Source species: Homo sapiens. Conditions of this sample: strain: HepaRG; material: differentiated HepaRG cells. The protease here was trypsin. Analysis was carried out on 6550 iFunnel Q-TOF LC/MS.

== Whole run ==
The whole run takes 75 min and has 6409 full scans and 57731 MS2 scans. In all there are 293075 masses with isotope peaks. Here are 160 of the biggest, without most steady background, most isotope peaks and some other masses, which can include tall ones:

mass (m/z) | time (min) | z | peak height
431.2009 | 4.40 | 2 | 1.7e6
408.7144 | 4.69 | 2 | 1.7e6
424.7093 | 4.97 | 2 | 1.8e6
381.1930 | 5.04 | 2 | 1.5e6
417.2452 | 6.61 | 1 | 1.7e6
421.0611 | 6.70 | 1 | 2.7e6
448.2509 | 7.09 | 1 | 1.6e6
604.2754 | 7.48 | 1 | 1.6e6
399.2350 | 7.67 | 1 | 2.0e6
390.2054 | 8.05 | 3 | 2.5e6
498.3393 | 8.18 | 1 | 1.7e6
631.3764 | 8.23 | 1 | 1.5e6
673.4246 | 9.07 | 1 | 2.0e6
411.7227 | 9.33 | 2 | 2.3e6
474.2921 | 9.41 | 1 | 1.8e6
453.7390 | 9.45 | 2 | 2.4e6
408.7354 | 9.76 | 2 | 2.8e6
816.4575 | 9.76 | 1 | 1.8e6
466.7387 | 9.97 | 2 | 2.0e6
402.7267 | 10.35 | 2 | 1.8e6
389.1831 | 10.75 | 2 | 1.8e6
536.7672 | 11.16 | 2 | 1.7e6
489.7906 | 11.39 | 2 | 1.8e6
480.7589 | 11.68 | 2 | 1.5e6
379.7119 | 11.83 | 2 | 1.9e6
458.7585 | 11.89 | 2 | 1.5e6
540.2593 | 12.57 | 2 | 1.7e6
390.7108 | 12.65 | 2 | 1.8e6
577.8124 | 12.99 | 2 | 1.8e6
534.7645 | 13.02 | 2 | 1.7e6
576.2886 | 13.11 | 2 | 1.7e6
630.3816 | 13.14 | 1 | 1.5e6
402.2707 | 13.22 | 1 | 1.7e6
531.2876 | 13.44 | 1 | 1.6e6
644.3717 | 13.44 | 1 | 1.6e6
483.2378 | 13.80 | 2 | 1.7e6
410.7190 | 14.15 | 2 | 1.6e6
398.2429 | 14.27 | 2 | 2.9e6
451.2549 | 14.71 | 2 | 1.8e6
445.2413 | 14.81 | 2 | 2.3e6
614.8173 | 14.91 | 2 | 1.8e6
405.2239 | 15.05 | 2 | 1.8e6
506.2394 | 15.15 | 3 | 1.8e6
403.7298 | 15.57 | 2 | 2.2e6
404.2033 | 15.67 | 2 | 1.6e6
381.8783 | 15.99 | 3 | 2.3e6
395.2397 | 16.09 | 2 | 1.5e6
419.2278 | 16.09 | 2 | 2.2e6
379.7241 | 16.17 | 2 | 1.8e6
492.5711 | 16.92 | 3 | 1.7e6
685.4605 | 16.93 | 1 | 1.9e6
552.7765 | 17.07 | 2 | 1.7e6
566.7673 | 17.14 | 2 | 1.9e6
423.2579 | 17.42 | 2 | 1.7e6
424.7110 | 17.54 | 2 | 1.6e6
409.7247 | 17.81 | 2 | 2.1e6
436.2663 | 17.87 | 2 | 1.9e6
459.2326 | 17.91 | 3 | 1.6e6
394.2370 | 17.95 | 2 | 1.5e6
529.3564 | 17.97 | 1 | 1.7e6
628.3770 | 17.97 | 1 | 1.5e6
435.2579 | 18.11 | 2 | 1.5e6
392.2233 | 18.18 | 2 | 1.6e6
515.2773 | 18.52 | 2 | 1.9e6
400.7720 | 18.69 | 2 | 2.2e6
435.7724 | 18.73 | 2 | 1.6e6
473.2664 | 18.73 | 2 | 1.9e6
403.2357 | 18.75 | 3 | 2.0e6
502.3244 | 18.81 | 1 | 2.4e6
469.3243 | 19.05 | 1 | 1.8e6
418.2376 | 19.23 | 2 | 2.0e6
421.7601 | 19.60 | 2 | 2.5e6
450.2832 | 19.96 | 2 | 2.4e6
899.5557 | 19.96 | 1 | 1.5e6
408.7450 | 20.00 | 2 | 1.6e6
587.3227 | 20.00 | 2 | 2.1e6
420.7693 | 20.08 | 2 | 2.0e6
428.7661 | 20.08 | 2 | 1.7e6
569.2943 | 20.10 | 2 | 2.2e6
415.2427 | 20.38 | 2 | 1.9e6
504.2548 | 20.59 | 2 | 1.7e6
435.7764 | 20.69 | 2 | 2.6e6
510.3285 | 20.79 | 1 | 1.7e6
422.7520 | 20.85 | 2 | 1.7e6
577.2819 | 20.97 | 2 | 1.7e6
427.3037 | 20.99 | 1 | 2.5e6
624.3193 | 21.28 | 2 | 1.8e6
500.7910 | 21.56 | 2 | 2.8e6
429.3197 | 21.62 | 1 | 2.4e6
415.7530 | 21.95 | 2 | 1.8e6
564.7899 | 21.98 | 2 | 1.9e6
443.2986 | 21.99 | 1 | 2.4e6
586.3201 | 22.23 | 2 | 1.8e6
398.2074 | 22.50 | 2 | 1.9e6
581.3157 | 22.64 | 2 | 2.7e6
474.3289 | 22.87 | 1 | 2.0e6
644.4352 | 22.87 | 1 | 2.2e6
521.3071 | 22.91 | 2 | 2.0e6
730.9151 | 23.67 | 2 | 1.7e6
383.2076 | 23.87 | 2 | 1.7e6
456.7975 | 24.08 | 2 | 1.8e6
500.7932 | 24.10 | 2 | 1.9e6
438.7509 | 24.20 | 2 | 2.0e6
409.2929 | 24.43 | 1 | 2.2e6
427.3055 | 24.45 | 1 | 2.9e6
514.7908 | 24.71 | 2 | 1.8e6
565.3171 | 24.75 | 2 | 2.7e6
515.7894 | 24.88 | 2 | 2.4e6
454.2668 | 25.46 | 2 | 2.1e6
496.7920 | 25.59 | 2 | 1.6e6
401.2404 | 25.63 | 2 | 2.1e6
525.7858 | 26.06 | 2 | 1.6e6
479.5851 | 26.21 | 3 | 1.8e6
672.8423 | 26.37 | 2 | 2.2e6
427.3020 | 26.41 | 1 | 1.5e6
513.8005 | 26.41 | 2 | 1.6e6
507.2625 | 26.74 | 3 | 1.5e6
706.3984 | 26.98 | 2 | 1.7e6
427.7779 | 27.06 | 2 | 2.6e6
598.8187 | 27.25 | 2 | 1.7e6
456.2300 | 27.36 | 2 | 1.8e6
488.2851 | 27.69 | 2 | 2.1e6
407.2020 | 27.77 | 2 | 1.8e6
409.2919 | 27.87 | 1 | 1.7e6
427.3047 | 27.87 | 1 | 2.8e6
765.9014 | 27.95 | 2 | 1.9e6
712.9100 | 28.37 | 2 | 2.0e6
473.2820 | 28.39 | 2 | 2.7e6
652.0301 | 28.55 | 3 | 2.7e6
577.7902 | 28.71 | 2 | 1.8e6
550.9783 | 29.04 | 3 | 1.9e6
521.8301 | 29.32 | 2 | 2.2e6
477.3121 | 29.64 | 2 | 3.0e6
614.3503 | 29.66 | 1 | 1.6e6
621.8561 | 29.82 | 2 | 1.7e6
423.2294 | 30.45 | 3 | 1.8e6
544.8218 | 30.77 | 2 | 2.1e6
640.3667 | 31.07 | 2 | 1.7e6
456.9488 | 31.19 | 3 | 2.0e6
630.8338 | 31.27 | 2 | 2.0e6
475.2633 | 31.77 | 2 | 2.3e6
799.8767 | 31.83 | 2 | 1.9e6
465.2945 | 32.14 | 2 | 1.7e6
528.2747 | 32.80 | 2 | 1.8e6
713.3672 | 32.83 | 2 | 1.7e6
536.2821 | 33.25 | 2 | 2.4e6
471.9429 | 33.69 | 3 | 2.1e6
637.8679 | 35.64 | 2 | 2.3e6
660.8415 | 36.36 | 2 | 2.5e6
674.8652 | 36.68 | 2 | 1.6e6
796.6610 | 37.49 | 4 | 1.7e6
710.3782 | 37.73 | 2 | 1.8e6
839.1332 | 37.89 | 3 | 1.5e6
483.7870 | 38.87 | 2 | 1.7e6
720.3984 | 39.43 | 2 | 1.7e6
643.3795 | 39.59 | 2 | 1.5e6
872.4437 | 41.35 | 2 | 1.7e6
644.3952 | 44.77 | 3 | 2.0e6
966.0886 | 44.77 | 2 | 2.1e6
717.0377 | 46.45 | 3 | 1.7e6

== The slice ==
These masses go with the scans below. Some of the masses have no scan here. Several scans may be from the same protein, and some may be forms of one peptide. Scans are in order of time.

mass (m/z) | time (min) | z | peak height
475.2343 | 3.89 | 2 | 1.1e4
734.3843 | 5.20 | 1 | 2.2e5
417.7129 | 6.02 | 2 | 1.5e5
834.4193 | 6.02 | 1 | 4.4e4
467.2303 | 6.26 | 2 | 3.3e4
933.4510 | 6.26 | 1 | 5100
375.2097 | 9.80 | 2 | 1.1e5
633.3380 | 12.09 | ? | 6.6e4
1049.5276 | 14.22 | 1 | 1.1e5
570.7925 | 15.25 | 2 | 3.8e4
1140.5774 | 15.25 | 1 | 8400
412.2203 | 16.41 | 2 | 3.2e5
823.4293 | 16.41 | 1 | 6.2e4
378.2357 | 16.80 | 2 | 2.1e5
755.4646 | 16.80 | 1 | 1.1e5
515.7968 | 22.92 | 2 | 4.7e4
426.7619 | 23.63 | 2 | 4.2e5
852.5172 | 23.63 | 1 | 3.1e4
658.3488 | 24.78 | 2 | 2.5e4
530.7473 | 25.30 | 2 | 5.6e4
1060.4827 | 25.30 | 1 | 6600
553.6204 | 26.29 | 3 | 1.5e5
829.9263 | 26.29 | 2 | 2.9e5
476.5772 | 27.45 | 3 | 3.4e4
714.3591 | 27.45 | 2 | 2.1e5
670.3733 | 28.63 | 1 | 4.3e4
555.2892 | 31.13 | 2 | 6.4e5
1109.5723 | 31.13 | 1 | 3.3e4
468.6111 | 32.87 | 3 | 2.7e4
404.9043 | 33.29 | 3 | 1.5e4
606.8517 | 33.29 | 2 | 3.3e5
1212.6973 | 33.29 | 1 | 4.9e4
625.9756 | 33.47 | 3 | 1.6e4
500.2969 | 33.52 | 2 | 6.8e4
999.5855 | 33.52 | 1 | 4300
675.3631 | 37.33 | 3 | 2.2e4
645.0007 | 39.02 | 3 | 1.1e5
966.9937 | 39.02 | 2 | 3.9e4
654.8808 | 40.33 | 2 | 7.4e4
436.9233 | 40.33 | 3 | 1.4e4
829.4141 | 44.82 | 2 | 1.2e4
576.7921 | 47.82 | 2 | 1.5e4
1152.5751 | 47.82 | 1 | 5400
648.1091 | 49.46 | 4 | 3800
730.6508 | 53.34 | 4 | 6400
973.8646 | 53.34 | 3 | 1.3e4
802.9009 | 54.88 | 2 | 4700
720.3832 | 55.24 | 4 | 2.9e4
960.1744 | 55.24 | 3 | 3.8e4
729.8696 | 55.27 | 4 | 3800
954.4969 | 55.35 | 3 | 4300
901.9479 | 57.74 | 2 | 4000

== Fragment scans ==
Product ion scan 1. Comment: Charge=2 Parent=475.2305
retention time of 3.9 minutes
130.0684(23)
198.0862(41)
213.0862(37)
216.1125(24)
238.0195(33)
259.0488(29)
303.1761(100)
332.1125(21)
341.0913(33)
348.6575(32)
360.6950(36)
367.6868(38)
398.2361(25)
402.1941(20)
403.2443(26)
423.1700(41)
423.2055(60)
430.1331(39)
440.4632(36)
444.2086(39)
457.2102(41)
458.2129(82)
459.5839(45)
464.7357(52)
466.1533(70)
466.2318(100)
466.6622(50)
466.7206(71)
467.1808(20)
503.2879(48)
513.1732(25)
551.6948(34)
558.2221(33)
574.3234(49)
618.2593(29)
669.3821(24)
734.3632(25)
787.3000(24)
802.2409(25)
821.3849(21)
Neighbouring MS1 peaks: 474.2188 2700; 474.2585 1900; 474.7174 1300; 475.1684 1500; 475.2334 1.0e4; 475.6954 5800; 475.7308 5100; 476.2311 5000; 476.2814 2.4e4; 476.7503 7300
Peak annotations: 303.1761 y2 | 466.2318 prec-H2O 2+ | 466.7206 prec-NH3 2+ | 574.3234 y5 | 503.2879 y4 | 198.0862 b2-H2O | 430.1331 b4-NH3 | 367.6868 y6 2+ | 734.3632 y6 | 821.3849 y7 | 402.1941 y7-H2O 2+
Peptide call: QSC[+57.0215]ATVQR (prob. 99%)

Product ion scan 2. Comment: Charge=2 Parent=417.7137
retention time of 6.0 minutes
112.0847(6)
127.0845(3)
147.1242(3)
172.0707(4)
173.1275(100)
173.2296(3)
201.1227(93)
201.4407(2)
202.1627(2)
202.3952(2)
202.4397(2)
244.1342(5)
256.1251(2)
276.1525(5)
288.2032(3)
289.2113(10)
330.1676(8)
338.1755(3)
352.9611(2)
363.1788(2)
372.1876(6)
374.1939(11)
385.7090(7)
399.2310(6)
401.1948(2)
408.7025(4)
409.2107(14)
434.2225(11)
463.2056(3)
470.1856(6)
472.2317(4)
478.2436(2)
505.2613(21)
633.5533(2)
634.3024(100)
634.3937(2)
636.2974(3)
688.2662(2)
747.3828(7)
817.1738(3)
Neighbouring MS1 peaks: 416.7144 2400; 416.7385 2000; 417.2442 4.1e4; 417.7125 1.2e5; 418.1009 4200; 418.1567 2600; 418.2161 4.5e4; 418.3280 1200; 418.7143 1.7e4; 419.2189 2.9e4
Peak annotations: 173.1275 a2 | 634.3024 y6 | 201.1227 b2 | 505.2613 y5 | 374.1939 y7 2+ | 434.2225 y4 | 330.1676 b3 | 747.3828 y7 | 276.1525 y2 | 408.7025 prec-H2O 2+ | 472.2317 b5
Peptide call: SLEAASEK (prob. 99%)

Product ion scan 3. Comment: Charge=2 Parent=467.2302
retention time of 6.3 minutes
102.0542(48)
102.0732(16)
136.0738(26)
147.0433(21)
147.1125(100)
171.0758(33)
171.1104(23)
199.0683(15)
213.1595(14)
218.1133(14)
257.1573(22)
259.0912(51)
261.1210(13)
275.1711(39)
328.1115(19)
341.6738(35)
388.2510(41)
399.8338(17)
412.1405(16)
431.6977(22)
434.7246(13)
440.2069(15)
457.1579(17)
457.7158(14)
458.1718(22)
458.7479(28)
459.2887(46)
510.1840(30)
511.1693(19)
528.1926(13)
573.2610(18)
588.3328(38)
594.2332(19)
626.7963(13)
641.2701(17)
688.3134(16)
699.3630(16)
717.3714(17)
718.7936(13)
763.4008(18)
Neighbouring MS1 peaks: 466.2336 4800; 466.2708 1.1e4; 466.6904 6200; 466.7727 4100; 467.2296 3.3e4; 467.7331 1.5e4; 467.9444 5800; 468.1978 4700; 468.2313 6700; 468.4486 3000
Peak annotations: 147.1125 y1 | 259.0912 internal-EE | 102.0542 a1 | 459.2887 y4 | 388.2510 y3 | 275.1711 y2 | 588.3328 y5 | 257.1573 y2-H2O | 328.1115 b3-H2O | 457.1579 b4-H2O | 717.3714 y6 | 641.2701 b6-H2O | 699.3630 y6-H2O | 199.0683 b2-H2O | 528.1926 b5-H2O
Peptide call: ESEEALQK (prob. 99%)

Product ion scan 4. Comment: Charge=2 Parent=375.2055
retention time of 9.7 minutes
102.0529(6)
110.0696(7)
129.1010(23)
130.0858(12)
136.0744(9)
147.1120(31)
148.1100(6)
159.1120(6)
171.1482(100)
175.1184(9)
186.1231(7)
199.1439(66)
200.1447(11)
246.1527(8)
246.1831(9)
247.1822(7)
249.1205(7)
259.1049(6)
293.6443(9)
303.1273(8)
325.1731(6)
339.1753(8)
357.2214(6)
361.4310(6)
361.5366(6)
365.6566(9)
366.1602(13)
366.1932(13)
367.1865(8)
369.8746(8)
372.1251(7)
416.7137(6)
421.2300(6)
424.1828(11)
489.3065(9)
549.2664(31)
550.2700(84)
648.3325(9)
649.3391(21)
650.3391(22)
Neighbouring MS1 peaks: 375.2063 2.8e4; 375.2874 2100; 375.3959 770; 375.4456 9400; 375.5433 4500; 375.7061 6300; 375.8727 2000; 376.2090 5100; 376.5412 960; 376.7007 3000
Peak annotations: 171.1482 a2 | 550.2700 y5 | 199.1439 b2 | 147.1120 y1 | 650.3391 y6 13C | 649.3391 y6 | 366.1932 prec-NH3 2+ | 130.0858 y1-NH3 | 200.1447 b2 13C | 246.1831 y2 | 325.1731 y6 2+
Peptide call: VVSC[+57.0215]GVK isolated at M+1 (prob. 90%)

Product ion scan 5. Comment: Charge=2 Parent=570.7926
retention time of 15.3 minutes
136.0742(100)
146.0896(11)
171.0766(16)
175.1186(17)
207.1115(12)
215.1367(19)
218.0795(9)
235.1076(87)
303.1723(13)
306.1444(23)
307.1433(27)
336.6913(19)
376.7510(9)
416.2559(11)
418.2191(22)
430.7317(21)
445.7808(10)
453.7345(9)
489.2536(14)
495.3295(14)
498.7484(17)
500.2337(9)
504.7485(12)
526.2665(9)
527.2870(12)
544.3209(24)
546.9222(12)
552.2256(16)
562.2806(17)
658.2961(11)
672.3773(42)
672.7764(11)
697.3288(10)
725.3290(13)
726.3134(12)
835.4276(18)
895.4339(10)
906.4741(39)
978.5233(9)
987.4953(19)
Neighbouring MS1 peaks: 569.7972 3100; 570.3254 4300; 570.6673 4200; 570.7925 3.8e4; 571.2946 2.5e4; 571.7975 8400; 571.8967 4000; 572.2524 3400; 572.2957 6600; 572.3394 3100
Peak annotations: 136.0742 Imm-Y | 235.1076 b2 | 672.3773 y5 | 906.4741 y7 | 544.3209 y4 | 306.1444 b3 | 418.2191 y6 2+ | 336.6913 y5 2+ | 835.4276 y6 | 562.2806 prec-NH3 2+ | 175.1186 y1 | 489.2536 y8 2+ | 303.1723 y2 | 725.3290 b6 | 207.1115 a2 | 527.2870 y4-NH3 | 416.2559 y3 | 697.3288 a6 | 453.7345 y7 2+
Peptide call: YAAYQQLQR (prob. 99%)

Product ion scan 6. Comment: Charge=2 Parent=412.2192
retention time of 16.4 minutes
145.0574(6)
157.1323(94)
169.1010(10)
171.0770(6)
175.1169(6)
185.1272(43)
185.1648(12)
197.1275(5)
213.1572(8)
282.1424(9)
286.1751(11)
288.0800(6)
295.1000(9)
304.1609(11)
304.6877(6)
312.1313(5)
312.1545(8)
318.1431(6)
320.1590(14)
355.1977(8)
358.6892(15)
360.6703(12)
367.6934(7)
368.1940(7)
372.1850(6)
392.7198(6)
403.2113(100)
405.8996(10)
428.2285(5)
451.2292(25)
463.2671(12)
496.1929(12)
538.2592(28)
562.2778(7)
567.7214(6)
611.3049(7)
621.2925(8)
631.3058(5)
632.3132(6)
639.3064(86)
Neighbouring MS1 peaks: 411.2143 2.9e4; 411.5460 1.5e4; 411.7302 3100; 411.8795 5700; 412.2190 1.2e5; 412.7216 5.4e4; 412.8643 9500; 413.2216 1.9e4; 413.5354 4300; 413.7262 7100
Peak annotations: 403.2113 prec-H2O 2+ | 157.1323 a2 | 639.3064 y5 | 185.1272 b2 | 538.2592 y4 | 451.2292 y3 | 320.1590 y5 2+ | 286.1751 b3 | 304.1609 y2 | 355.1977 b4-H2O | 621.2925 y5-H2O | 367.6934 y6-H2O 2+ | 175.1169 y1 | 631.3058 b6-H2O
Peptide call: ALTSFER (prob. 99%)

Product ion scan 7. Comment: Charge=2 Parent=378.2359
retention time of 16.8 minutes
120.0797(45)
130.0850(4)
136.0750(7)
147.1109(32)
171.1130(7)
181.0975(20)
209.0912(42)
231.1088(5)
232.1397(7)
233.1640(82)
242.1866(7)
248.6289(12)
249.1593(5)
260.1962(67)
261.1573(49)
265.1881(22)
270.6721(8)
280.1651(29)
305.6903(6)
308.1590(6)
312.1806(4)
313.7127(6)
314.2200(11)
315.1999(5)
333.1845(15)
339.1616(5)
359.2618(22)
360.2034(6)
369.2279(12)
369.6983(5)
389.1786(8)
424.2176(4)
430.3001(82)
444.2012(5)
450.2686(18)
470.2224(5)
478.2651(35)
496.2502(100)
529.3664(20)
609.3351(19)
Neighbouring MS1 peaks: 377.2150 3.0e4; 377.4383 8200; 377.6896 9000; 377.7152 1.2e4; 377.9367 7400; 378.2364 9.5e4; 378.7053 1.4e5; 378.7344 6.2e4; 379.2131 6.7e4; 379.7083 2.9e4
Peak annotations: 430.3001 y4 | 260.1962 y2 | 209.0912 b2-H2O | 478.2651 b5-H2O | 147.1109 y1 | 359.2618 y3 | 265.1881 y5 2+ | 529.3664 y5 | 369.2279 prec-H2O 2+ | 171.1130 internal-VA | 242.1866 y2-H2O | 308.1590 b3-H2O | 313.7127 y6 2+ | 130.0850 y1-NH3
Peptide call: EPVAVLK (prob. 99%)

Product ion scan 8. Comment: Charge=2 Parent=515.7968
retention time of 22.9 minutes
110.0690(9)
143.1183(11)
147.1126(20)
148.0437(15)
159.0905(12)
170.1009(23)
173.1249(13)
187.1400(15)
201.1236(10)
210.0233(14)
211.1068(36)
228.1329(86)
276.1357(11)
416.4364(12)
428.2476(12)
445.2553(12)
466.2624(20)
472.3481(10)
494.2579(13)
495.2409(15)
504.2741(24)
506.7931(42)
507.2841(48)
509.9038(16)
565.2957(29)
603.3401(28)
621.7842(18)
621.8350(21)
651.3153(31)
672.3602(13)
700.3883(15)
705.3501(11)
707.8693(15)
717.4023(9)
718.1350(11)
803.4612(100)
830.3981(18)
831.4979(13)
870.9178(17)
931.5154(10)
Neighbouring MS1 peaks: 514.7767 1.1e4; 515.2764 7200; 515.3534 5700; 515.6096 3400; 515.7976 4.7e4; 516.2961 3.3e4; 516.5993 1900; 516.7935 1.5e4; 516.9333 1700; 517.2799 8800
Peak annotations: 803.4612 y7 | 228.1329 b2 | 507.2841 prec-NH3 2+ | 506.7931 prec-H2O 2+ | 211.1068 b2-NH3 | 603.3401 y5 | 504.2741 y4 | 466.2624 y8 2+ | 428.2476 b4 | 931.5154 y8 | 201.1236 internal-SL
Peptide call: VQSLVDTIR (prob. 95%)

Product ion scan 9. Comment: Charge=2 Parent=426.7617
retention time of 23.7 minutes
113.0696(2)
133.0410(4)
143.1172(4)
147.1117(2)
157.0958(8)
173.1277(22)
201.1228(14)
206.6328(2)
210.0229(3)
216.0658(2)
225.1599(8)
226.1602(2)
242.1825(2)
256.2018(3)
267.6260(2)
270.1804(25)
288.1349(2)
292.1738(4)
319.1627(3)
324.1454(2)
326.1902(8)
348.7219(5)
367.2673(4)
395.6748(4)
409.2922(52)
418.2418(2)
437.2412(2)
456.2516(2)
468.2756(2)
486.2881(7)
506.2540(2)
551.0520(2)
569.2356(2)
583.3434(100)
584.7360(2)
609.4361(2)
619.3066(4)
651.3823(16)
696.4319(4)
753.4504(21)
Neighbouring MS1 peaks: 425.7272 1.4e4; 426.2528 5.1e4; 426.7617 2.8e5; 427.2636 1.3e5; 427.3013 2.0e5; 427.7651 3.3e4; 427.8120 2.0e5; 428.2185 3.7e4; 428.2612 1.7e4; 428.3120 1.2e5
Peak annotations: 583.3434 y5 | 270.1804 b3 | 753.4504 y7 | 157.0958 b2 | 486.2881 y4 | 348.7219 y6 2+ | 292.1738 y5 2+ | 696.4319 y6 | 468.2756 y4-H2O | 437.2412 internal-PPLE | 242.1825 a3 | 418.2418 prec-NH3 2+ | 147.1117 y1
Peptide call: VGLPPLEK (prob. 99%)

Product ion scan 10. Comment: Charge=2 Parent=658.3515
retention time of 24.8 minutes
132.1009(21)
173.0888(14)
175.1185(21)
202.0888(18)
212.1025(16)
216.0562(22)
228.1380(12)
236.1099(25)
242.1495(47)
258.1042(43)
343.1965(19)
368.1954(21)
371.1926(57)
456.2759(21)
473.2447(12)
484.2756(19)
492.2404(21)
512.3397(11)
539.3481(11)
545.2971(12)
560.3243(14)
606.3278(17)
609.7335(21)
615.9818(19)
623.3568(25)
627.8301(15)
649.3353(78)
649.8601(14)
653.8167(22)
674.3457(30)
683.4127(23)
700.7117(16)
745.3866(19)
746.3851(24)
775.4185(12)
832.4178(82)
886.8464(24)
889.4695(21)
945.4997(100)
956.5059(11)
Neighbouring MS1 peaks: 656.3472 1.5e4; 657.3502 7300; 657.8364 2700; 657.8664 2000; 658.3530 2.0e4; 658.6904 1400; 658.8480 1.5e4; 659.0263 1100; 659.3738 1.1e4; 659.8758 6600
Peak annotations: 832.4178 y7 | 649.3353 prec-H2O 2+ | 242.1495 b2 | 674.3457 y5 | 175.1185 y1 | 456.2759 a4 | 484.2756 b4 | 745.3866 y6
Peptide call: QLIESADEVRR (prob. 98%)

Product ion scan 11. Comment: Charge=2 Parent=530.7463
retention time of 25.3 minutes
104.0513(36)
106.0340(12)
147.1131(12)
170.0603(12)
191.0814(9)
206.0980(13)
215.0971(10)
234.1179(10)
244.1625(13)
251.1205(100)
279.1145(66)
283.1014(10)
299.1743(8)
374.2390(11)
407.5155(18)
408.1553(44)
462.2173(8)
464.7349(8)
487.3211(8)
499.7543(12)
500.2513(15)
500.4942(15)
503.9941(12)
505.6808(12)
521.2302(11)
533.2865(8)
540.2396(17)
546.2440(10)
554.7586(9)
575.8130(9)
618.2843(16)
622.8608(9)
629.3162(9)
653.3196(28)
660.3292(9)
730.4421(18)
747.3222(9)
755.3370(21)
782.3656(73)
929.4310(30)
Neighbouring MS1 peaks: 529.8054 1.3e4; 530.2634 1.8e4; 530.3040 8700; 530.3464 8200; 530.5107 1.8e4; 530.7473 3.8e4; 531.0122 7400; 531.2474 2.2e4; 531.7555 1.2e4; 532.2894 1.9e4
Peak annotations: 251.1205 a2 | 782.3656 y6 | 279.1145 b2 | 408.1553 b3 | 104.0513 Imm-M | 929.4310 y7 | 653.3196 y5 | 540.2396 y4 | 521.2302 b4
Peptide call: MFEIDYSR (prob. 90%)

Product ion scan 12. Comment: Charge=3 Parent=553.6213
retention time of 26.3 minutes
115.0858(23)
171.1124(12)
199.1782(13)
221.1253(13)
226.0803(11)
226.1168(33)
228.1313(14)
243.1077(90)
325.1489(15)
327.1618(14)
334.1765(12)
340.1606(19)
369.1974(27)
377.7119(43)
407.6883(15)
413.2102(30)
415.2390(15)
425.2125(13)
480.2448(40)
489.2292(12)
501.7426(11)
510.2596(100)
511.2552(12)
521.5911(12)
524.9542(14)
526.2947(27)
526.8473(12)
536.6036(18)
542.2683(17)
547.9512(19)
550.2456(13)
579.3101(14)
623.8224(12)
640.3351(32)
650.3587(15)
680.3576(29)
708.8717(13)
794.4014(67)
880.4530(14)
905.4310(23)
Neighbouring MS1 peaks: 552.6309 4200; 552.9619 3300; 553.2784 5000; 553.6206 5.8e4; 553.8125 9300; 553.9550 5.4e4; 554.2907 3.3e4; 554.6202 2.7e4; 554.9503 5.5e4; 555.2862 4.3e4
Peak annotations: 510.2596 y9 2+ | 243.1077 b2 | 794.4014 y7 | 480.2448 y4 | 226.1168 internal-PQ | 640.3351 b6 | 413.2102 b4 | 680.3576 y6 | 526.2947 b5 | 905.4310 y8-NH3 | 340.1606 internal-NPQ | 325.1489 b3-NH3 | 228.1313 internal-QV | 579.3101 y5 | 708.8717 y13 2+ | 623.8224 y11 2+ | 171.1124 internal-VA | 501.7426 y9-NH3 2+ | 226.0803 b2-NH3
Peptide call: NQVALNPQNTVFDAK (prob. 99%)

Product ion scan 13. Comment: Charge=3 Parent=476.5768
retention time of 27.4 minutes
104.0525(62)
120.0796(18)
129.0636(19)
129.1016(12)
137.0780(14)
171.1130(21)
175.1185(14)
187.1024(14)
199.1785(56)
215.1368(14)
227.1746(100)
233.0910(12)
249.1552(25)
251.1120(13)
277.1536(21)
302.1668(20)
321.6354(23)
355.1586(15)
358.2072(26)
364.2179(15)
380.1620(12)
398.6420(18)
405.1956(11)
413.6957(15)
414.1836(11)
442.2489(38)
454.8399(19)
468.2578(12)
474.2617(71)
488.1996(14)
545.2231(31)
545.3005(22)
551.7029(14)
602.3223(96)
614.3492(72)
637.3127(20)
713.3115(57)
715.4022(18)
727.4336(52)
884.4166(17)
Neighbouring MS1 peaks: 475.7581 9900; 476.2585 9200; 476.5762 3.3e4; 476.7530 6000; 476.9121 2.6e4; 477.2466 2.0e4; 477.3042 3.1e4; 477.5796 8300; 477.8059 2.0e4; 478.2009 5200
Peak annotations: 602.3223 y6 | 474.2617 y4 | 104.0525 Imm-M | 713.3115 b8 | 442.2489 y9 2+ | 545.2231 b6 | 358.2072 y7 2+ | 545.3005 y5 | 715.4022 y7 | 488.1996 b5 | 175.1185 y1
Peptide call: MGPAMGPALGAGIER (prob. 99%)

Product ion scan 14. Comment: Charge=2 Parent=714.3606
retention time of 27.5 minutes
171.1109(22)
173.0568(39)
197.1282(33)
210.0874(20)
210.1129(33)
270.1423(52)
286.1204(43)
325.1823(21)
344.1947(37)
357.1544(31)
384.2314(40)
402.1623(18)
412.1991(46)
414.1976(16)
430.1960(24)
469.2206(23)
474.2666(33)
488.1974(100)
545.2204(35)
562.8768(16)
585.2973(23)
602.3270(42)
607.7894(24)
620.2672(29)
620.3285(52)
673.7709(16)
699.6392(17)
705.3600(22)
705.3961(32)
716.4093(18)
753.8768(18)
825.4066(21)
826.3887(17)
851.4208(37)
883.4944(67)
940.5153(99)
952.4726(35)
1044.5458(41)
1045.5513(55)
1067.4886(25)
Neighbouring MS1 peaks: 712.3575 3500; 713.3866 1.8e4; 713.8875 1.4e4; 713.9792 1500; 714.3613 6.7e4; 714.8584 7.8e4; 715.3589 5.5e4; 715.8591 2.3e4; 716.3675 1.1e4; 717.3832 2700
The same neutral mass as scan 13, in a different charge state and at about the same time. Recurring here: scan 13's b5, b6, y4 and y6.
Peak annotations: 488.1974 b5 | 940.5153 y10 | 883.4944 y9 | 620.3285 y13 2+ | 286.1204 b3 | 602.3270 y6 | 545.2204 b6 | 474.2666 y4 | 357.1544 b4 | 585.2973 y6-NH3 | 171.1109 internal-LG | 705.3600 prec-H2O 2+ | 826.3887 b9
Peptide call: MGPAMGPALGAGIER (prob. 99%)

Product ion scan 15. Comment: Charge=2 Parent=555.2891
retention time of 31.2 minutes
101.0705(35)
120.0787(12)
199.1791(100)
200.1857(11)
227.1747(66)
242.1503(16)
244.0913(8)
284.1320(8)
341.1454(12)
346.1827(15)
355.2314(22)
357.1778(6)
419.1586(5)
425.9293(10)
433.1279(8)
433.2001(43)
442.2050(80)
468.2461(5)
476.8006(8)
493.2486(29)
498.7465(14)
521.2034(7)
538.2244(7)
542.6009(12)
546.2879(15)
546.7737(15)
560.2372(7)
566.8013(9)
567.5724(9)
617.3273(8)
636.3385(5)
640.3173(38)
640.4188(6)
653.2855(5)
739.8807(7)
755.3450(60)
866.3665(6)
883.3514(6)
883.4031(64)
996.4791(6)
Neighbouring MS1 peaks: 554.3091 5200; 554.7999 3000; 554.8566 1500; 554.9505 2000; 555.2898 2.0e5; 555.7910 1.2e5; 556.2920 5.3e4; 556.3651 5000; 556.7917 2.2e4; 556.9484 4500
Peak annotations: 199.1791 a2 | 442.2050 y7 2+ | 227.1747 b2 | 883.4031 y7 | 755.3450 y6 | 433.2001 y7-H2O 2+ | 640.3173 y5 | 101.0705 Imm-Q | 493.2486 y4 | 355.2314 b3 | 242.1503 internal-LQ | 546.7737 prec-NH3 2+ | 346.1827 y3 | 546.2879 prec-H2O 2+ | 498.7465 y8 2+ | 120.0787 Imm-F | 617.3273 b5 | 244.0913 internal-QD | 538.2244 internal-QDFF | 996.4791 y8 | 357.1778 internal-LQD
Peptide call: LLQDFFNGR (prob. 99%)

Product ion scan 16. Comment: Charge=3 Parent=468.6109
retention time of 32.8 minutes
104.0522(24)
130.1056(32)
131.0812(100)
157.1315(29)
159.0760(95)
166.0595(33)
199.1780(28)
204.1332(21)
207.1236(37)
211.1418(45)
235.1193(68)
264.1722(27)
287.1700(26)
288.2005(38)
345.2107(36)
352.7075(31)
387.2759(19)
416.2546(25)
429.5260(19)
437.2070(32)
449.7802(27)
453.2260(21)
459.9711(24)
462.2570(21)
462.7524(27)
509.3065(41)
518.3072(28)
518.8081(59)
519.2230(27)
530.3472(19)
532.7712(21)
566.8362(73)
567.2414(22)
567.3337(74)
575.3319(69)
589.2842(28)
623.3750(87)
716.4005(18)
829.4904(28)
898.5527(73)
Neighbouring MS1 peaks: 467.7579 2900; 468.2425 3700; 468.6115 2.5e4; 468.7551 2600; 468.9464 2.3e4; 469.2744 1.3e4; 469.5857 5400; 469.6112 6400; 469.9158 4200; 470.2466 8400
Peak annotations: 131.0812 a2 | 159.0760 b2 | 623.3750 y11 2+ | 567.3337 y10 2+ 13C | 566.8362 y10 2+ | 898.5527 y8 | 575.3319 y5 | 235.1193 internal-PH | 211.1418 internal-IP | 288.2005 y2 | 207.1236 internal-PH-CO | 829.4904 b8 | 518.3072 y9 2+ | 449.7802 y8 2+ | 104.0522 Imm-M | 387.2759 y3 | 716.4005 b7
Peptide call: SAIPHPLIMGVIR (prob. 99%)

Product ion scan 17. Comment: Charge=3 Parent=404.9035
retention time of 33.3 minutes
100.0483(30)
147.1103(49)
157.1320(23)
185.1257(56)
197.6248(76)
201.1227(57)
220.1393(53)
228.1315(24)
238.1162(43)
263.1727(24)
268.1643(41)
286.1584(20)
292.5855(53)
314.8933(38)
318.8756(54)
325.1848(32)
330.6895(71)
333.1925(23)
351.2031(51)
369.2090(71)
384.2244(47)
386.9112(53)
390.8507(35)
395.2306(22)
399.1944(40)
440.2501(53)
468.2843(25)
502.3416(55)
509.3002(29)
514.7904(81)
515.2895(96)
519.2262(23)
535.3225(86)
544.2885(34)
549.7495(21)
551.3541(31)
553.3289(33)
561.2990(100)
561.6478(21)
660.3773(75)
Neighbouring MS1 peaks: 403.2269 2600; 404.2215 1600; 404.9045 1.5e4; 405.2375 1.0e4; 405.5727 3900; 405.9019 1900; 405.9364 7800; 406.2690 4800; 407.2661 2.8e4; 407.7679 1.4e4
Peak annotations: 561.2990 y4 | 515.2895 y9 2+ 13C | 535.3225 b6-H2O | 514.7904 y9 2+ | 660.3773 y5 | 330.6895 y5 2+ | 369.2090 internal-PGTI | 185.1257 b2 | 440.2501 b5 | 147.1103 y1 | 553.3289 b6 | 333.1925 y2 | 157.1320 a2
Peptide call: LAPGTIVEVWK (prob. 99%)

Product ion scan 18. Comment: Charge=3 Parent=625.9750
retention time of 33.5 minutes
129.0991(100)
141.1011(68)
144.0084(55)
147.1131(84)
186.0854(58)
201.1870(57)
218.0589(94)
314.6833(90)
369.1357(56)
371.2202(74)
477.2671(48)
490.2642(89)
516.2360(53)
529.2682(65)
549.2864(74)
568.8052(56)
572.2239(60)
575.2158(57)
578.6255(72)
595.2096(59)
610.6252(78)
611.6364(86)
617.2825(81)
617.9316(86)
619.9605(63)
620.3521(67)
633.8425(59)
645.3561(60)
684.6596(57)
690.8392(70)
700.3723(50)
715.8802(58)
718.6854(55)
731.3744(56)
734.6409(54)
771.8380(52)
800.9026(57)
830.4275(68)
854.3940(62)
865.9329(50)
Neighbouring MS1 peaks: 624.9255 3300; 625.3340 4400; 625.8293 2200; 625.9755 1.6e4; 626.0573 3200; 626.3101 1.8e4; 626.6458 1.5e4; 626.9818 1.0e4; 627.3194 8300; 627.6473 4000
Peak annotations: 218.0589 b2 | 147.1131 y1 | 619.9605 prec-H2O 3+ | 715.8802 y12 2+ | 575.2158 b5
Peptide call: C[+57.0215]GDLEEELKNVTNNLK (prob. 55%); something unlisted (prob. 45%)

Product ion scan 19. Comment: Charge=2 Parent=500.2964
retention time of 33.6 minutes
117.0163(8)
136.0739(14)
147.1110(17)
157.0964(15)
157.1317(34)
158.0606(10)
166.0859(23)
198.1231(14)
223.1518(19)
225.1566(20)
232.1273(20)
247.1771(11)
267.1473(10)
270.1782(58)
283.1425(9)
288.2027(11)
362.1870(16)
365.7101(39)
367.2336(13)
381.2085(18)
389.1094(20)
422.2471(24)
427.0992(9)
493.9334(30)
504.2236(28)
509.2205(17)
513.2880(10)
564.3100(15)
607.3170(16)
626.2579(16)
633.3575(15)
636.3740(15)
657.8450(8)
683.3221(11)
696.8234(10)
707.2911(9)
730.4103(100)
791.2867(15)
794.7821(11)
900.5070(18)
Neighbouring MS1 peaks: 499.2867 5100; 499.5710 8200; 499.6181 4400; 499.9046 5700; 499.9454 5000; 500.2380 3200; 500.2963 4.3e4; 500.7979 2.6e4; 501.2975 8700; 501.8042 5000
Relative to scan 9, this peptide measures about 147.07 Da heavier. Recurring here: scan 9's b2 and b3. Moved by the same mass, divided by the ion's charge: scan 9's y4 to 633.3575 (y5 here), y5 to 730.4103 (y6 here), y5 2+ to 365.7101 (y6 2+ here), y6 2+ to 422.2471 (y7 2+ here), y7 to 900.5070 (y8 here).
Peak annotations: 730.4103 y6 | 270.1782 b3 | 365.7101 y6 2+ | 422.2471 y7 2+ | 166.0859 y1 | 900.5070 y8 | 157.0964 b2 | 633.3575 y5 | 367.2336 b4
Peptide call: VGLPPLEKF (prob. 98%)

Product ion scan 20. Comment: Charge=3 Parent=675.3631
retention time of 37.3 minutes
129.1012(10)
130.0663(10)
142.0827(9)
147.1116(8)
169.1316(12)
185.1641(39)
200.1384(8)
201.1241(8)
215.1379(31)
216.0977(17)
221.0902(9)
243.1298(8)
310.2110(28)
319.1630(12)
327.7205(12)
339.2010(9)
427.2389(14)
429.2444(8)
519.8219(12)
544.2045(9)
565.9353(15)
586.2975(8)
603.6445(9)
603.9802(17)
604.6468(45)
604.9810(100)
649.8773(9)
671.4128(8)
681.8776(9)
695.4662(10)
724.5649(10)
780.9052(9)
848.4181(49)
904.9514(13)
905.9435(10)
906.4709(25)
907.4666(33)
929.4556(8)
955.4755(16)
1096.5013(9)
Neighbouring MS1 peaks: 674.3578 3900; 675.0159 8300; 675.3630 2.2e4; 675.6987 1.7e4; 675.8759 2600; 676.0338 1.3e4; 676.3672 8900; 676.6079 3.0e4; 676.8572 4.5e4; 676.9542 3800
Peak annotations: 215.1379 b2 | 603.9802 y17 3+ 13C | 955.4755 y18 2+ | 904.9514 y17 2+ | 129.1012 y1-H2O | 603.6445 y17 3+ | 147.1116 y1
Peptide call: ITSEM[+15.9949]GSASQANIRLTSLK isolated at M+1 (prob. 45%); something unlisted (prob. 55%)

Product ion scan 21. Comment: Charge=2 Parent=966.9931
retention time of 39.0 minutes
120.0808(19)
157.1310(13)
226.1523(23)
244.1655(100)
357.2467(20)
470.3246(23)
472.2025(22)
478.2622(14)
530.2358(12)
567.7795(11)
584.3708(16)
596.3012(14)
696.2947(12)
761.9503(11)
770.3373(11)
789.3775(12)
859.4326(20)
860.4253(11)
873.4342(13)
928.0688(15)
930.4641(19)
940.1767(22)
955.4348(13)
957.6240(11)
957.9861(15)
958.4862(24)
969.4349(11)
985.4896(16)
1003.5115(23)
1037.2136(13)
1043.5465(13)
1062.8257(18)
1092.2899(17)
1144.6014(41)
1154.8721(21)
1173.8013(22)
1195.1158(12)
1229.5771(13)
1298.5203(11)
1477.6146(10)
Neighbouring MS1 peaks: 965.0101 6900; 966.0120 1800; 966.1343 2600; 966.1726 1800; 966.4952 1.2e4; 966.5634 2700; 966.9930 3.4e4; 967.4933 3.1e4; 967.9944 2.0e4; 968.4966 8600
Peak annotations: 244.1655 y2 | 1144.6014 y10 | 958.4862 prec-NH3 2+ | 226.1523 y2-H2O | 1003.5115 b9 | 470.3246 y4 | 357.2467 y3 | 859.4326 y7 | 120.0808 Imm-F | 930.4641 y8 | 584.3708 y5 | 985.4896 b9-H2O | 957.9861 prec-H2O 2+ | 1043.5465 y9 | 789.3775 b7
Peptide call: FLDGNELTLADC[+57.0215]NLLPK (prob. 99%)

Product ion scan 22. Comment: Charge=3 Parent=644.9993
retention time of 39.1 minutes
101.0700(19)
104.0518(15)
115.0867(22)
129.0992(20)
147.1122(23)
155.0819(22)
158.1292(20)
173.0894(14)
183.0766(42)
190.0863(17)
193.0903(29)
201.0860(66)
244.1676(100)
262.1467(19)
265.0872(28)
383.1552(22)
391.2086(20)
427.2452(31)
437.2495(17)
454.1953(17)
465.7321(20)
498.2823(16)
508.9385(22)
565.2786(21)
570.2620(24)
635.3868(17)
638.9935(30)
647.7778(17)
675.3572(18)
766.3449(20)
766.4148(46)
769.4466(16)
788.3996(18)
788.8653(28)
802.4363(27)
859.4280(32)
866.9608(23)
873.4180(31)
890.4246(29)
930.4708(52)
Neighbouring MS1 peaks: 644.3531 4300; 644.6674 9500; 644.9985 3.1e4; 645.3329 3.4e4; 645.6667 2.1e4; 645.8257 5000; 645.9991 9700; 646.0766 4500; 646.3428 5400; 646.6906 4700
The same neutral mass as scan 21, in a different charge state and at about the same time. Shared peaks include that scan's y2, y7 and y8.
Peak annotations: 244.1676 y2 | 930.4708 y8 | 859.4280 y7 | 638.9935 prec-H2O 3+ | 890.4246 b8 | 147.1122 y1 | 465.7321 y8 2+
Peptide call: FLDGNELTLADC[+57.0215]NLLPK (prob. 90%)

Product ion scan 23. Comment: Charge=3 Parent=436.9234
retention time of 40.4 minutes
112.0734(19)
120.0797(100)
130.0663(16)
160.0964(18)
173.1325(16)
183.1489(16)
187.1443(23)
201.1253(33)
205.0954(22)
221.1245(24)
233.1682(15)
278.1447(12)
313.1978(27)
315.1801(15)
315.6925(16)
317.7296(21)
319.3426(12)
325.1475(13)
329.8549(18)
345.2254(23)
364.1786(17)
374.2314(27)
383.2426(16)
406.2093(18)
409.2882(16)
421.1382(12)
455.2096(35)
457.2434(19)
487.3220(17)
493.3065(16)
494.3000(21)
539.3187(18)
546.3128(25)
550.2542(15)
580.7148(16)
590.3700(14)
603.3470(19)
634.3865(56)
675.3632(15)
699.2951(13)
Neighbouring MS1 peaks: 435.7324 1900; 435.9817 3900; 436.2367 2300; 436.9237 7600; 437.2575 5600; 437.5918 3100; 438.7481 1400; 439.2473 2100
Peak annotations: 120.0797 Imm-F | 634.3865 y5 | 201.1253 b2 | 546.3128 y9-NH3 2+ | 487.3220 y4 | 675.3632 b6
Peptide call: SLYPLTFIQVK (prob. 90%)

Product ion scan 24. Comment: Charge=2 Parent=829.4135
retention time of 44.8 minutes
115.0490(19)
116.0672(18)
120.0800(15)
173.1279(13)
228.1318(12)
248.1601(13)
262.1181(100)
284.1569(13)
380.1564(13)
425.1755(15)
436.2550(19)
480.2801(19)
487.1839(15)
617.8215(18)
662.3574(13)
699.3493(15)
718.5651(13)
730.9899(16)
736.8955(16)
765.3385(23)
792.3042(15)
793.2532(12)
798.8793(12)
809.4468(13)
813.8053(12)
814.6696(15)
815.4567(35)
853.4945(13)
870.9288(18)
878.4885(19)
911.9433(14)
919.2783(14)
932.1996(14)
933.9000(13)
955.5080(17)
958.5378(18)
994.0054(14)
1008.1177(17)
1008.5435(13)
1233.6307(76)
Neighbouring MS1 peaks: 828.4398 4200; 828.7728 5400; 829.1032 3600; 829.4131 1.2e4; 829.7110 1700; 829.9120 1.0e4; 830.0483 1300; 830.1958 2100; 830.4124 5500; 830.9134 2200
Peak annotations: 262.1181 b2 | 1233.6307 y11 | 115.0490 b1 | 878.4885 y8 | 425.1755 b3 | 120.0800 Imm-F | 248.1601 y2
Peptide call: [+43.0058]-AFYPEEISSMVLTK (prob. 30%); something unlisted (prob. 70%)

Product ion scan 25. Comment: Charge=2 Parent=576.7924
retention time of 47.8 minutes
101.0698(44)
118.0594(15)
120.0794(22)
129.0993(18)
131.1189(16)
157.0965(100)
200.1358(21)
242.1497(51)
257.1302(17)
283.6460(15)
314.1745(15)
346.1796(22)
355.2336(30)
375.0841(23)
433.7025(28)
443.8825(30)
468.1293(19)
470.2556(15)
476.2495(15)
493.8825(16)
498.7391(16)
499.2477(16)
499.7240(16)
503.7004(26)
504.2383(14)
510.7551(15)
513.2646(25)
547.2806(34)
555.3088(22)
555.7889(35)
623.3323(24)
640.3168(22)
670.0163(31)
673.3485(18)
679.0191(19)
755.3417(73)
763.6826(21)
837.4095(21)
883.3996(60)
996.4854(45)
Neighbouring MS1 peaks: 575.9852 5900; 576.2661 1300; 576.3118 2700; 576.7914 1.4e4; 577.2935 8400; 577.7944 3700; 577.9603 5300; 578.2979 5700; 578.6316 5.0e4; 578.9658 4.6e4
Against scan 15, this peptide measures about 43.01 Da heavier. The peaks in common include that scan's y3, y5, y6, y7, y8 and y8 2+.
Peak annotations: 157.0965 b1 | 755.3417 y6 | 883.3996 y7 | 996.4854 y8 | 101.0698 Imm-Q | 513.2646 b4 | 640.3168 y5 | 120.0794 Imm-F | 346.1796 y3 | 129.0993 a1 | 498.7391 y8 2+ | 504.2383 internal-LQDF
Peptide call: [+43.0058]-LLQDFFNGR (prob. 90%)

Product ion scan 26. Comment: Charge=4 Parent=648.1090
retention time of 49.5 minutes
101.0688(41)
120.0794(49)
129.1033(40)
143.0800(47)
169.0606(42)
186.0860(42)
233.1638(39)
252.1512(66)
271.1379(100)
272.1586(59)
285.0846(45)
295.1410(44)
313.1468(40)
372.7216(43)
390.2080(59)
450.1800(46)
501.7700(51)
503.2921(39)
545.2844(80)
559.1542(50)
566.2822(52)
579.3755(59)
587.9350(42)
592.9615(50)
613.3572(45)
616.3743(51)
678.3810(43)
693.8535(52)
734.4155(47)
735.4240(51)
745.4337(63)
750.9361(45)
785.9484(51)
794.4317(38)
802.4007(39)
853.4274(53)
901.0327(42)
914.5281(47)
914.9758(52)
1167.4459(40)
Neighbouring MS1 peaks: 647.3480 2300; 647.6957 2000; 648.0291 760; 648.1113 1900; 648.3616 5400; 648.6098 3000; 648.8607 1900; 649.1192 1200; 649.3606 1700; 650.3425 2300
Peak annotations: 545.2844 b10 2+ | 252.1512 y4 2+ | 272.1586 internal-ALS | 390.2080 y3 | 914.9758 b17-NH3 2+ | 616.3743 y5 | 501.7700 b9 2+ | 120.0794 Imm-F | 750.9361 y13 2+ | 295.1410 internal-SPQ-H2O | 372.7216 y6 2+ | 313.1468 internal-SPQ | 503.2921 y4 | 794.4317 y14 2+
Peptide call: DIIHNPQALSPQFTGILQLLQSR (prob. 90%)

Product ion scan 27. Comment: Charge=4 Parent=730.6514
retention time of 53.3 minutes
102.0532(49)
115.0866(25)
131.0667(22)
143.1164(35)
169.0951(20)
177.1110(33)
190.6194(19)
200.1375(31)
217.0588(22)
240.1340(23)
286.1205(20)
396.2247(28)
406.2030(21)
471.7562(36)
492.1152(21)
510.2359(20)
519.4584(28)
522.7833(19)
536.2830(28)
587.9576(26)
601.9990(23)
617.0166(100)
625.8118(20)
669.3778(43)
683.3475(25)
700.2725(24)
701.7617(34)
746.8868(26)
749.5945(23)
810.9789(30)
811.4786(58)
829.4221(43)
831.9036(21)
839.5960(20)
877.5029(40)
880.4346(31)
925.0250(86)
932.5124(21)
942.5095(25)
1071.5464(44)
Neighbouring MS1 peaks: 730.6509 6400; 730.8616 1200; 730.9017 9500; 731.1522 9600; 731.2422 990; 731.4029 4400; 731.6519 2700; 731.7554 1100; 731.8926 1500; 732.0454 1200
Peak annotations: 617.0166 y16 3+ | 925.0250 y16 2+ | 811.4786 y14 2+ 13C | 1071.5464 b12 | 829.4221 b10 | 669.3778 y11 2+ | 810.9789 y14 2+ | 536.2830 b7-H2O | 396.2247 internal-PALGG | 942.5095 b11 | 683.3475 b8-H2O | 240.1340 b3 | 286.1205 internal-PMG | 169.0951 b2
Peptide call: APALGGSFAGLEPMGLLWALEPEKPLVR (prob. 90%)

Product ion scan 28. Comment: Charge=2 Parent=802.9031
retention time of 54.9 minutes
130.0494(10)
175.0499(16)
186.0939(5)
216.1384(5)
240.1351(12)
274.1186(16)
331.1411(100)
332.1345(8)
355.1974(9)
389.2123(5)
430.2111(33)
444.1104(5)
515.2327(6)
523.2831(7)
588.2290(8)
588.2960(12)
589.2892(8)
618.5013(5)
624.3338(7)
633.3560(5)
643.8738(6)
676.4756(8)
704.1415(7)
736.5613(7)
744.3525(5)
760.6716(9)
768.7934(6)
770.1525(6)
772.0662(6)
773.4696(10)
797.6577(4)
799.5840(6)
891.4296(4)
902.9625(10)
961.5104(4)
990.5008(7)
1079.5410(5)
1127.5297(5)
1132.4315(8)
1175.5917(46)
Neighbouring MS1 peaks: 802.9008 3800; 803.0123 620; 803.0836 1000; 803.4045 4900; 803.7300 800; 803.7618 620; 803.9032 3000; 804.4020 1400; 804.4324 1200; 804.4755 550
Peak annotations: 331.1411 b3 | 1175.5917 y11 | 430.2111 b4 | 274.1186 b2 | 175.0499 b1 | 240.1351 internal-PAA | 588.2960 y11 2+
Peptide call: [+43.0058]-MVGVPAALDMMLTGR (prob. 40%); something unlisted (prob. 60%)

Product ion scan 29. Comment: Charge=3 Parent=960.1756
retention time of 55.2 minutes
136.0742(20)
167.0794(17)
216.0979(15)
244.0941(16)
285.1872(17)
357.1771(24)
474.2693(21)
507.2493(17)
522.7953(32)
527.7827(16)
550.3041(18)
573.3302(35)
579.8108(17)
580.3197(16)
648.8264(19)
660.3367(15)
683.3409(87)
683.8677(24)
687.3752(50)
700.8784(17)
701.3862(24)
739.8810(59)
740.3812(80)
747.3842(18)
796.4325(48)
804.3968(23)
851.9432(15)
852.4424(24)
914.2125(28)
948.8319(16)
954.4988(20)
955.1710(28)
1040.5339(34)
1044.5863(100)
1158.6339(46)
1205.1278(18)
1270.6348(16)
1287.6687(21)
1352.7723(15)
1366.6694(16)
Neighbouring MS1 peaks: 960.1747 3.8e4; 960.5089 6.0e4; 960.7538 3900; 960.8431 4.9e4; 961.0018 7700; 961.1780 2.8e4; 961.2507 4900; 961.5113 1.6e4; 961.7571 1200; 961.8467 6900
Peak annotations: 1044.5863 y9 | 683.3409 b13 2+ | 740.3812 b14 2+ 13C | 739.8810 b14 2+ | 687.3752 y6 | 796.4325 b15 2+ | 1158.6339 y10 | 573.3302 y5 | 522.7953 y9 2+ | 701.3862 y12 2+ 13C | 852.4424 b16-NH3 2+ | 357.1771 internal-IEN | 474.2693 y8 2+ | 1287.6687 y11 | 136.0742 Imm-Y | 954.4988 prec-NH3 3+ | 579.8108 y10 2+ | 700.8784 y12 2+ | 244.0941 internal-EN | 1270.6348 y11-NH3 | 216.0979 internal-EN-CO | 851.9432 b16-H2O 2+
Peptide call: LGDPAEYAHLVQAIIENPFLNGEVIR (prob. 90%)

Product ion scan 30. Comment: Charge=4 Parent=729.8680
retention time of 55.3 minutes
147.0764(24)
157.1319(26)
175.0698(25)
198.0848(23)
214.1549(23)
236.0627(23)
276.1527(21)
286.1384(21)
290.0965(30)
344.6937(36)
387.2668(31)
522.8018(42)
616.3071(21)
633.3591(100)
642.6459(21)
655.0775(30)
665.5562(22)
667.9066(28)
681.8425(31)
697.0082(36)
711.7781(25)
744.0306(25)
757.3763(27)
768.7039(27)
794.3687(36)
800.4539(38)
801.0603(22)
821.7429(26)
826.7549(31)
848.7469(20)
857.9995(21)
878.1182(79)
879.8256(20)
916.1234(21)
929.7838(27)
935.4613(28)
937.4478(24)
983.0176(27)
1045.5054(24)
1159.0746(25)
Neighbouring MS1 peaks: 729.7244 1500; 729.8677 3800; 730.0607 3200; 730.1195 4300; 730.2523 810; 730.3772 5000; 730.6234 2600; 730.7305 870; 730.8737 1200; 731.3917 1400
Peak annotations: none made
Peptide call: no reliable match

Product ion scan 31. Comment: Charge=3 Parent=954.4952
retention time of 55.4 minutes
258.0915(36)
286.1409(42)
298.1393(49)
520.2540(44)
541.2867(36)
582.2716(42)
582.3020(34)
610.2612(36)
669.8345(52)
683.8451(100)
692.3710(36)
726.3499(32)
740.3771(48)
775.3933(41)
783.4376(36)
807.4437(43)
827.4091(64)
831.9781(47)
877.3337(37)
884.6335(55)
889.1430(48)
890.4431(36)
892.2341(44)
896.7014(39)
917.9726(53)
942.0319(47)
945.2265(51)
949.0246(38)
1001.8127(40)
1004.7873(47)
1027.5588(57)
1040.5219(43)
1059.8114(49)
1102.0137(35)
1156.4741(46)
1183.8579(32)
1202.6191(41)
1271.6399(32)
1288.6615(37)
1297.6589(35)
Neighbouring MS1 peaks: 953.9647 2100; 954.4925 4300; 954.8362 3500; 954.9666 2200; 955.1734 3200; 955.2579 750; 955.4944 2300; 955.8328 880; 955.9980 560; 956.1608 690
Peak annotations: none made
Peptide call: not identified

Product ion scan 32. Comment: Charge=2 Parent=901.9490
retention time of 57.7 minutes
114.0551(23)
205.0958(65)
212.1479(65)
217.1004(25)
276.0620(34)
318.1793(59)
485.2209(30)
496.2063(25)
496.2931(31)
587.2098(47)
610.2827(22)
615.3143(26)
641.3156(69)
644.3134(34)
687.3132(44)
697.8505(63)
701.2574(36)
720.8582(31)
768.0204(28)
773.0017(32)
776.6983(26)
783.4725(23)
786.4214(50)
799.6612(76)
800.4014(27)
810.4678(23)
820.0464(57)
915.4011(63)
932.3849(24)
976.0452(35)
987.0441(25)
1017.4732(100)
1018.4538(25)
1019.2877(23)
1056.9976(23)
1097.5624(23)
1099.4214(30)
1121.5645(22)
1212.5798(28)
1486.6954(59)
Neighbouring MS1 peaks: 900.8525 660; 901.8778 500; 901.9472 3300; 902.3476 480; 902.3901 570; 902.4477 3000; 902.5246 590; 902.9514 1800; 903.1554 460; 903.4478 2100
Peak annotations: 1017.4732 y8 | 205.0958 y1 | 318.1793 y2 | 786.4214 b7 | 587.2098 internal-PDVDC[+57.0215] | 1212.5798 b11 | 1097.5624 b10
Peptide call: LPVMTMIPDVDC[+57.0215]LLW (prob. 90%)

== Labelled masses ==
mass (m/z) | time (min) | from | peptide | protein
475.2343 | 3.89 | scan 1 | QSC[+57.0215]ATVQR | DFFA
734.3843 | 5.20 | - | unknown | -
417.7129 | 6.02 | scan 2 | SLEAASEK | TPM4
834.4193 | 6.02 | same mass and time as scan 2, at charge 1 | SLEAASEK | TPM4
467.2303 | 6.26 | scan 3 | ESEEALQK | RRBP1
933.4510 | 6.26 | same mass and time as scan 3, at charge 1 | ESEEALQK | RRBP1
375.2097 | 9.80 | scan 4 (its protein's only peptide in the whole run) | VVSC[+57.0215]GVK isolated at M+1 | EML6 (rests on one peptide)
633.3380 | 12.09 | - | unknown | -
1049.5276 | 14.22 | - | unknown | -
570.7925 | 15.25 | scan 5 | YAAYQQLQR | SRXN1
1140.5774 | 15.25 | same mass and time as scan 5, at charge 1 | YAAYQQLQR | SRXN1
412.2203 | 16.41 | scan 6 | ALTSFER | HADHA
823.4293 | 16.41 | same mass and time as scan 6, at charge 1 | ALTSFER | HADHA
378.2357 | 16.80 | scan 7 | EPVAVLK | HEXB
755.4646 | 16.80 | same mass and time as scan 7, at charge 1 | EPVAVLK | HEXB
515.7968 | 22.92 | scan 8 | VQSLVDTIR | SRXN1
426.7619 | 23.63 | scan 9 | VGLPPLEK | HADHB
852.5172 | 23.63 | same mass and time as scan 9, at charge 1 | VGLPPLEK | HADHB
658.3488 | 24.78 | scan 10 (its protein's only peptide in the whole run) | QLIESADEVRR | TAF1 (rests on one peptide)
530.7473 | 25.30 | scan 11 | MFEIDYSR | GLB1
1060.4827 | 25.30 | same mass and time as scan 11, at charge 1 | MFEIDYSR | GLB1
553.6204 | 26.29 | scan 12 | NQVALNPQNTVFDAK | HSPA1A
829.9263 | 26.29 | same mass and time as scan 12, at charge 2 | NQVALNPQNTVFDAK | HSPA1A
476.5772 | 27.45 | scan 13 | MGPAMGPALGAGIER | HNRNPM
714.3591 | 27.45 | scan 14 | MGPAMGPALGAGIER | HNRNPM
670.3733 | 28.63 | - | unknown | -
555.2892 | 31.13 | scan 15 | LLQDFFNGR | HSPA1A
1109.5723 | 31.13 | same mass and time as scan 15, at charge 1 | LLQDFFNGR | HSPA1A
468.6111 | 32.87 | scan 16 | SAIPHPLIMGVIR | COPS2
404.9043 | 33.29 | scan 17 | LAPGTIVEVWK | HEXB
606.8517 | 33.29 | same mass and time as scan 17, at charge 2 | LAPGTIVEVWK | HEXB
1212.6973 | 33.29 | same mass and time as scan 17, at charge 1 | LAPGTIVEVWK | HEXB
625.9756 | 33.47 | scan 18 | C[+57.0215]GDLEEELKNVTNNLK (uncertain) | TPM4, if the peptide is right
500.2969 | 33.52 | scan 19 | VGLPPLEKF | HADHB
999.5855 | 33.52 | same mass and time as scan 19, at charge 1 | VGLPPLEKF | HADHB
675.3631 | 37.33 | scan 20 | ITSEM[+15.9949]GSASQANIRLTSLK isolated at M+1 (only a guess) | HEATR1, if the peptide is right
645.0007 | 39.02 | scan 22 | FLDGNELTLADC[+57.0215]NLLPK | CLIC1
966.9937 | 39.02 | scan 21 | FLDGNELTLADC[+57.0215]NLLPK | CLIC1
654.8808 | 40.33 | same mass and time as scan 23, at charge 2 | SLYPLTFIQVK | GLB1
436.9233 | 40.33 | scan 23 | SLYPLTFIQVK | GLB1
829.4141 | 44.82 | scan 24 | [+43.0058]-AFYPEEISSMVLTK (only a guess) | HSPA1A (or a close relative), if the peptide is right
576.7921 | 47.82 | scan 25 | [+43.0058]-LLQDFFNGR | HSPA1A
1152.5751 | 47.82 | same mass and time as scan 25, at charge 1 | [+43.0058]-LLQDFFNGR | HSPA1A
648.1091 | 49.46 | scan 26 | DIIHNPQALSPQFTGILQLLQSR | INTS3
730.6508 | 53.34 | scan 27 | APALGGSFAGLEPMGLLWALEPEKPLVR | ACOT1 (or a close relative)
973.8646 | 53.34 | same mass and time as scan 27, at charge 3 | APALGGSFAGLEPMGLLWALEPEKPLVR | ACOT1 (or a close relative)
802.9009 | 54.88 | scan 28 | [+43.0058]-MVGVPAALDMMLTGR (only a guess) | HADHA, if the peptide is right
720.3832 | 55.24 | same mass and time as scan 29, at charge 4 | LGDPAEYAHLVQAIIENPFLNGEVIR | HSD17B10
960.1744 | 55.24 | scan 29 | LGDPAEYAHLVQAIIENPFLNGEVIR | HSD17B10
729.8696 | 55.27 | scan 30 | unknown | -
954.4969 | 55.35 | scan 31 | unknown | -
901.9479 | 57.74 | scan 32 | LPVMTMIPDVDC[+57.0215]LLW | GSR

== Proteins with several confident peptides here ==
- Scans 5 and 8: 2 peptides of Sulfiredoxin-1 (SRXN1, Q9BYN0). These scans cover residues 62-70 and 102-110 of its 137 residues.
- Scans 7 and 17: 2 peptides of Beta-hexosaminidase subunit beta (HEXB, P07686). These scans cover residues 155-161 and 415-425 of its 556 residues.
- Scans 9 and 19: 2 peptides of Trifunctional enzyme subunit beta, mitochondrial (HADHB, P55084). These scans cover residues 409-417 of its 474 residues.
- Scans 11 and 23: 2 peptides of Beta-galactosidase (GLB1, P16278). These scans cover residues 31-38 and 400-410 of its 677 residues.
- Scans 12, 15 and 25: 2 peptides of Heat shock 70 kDa protein 1A (HSPA1A, P0DMV8). These scans cover residues 57-71 and 349-357 of its 641 residues. Scan 24 may belong here too.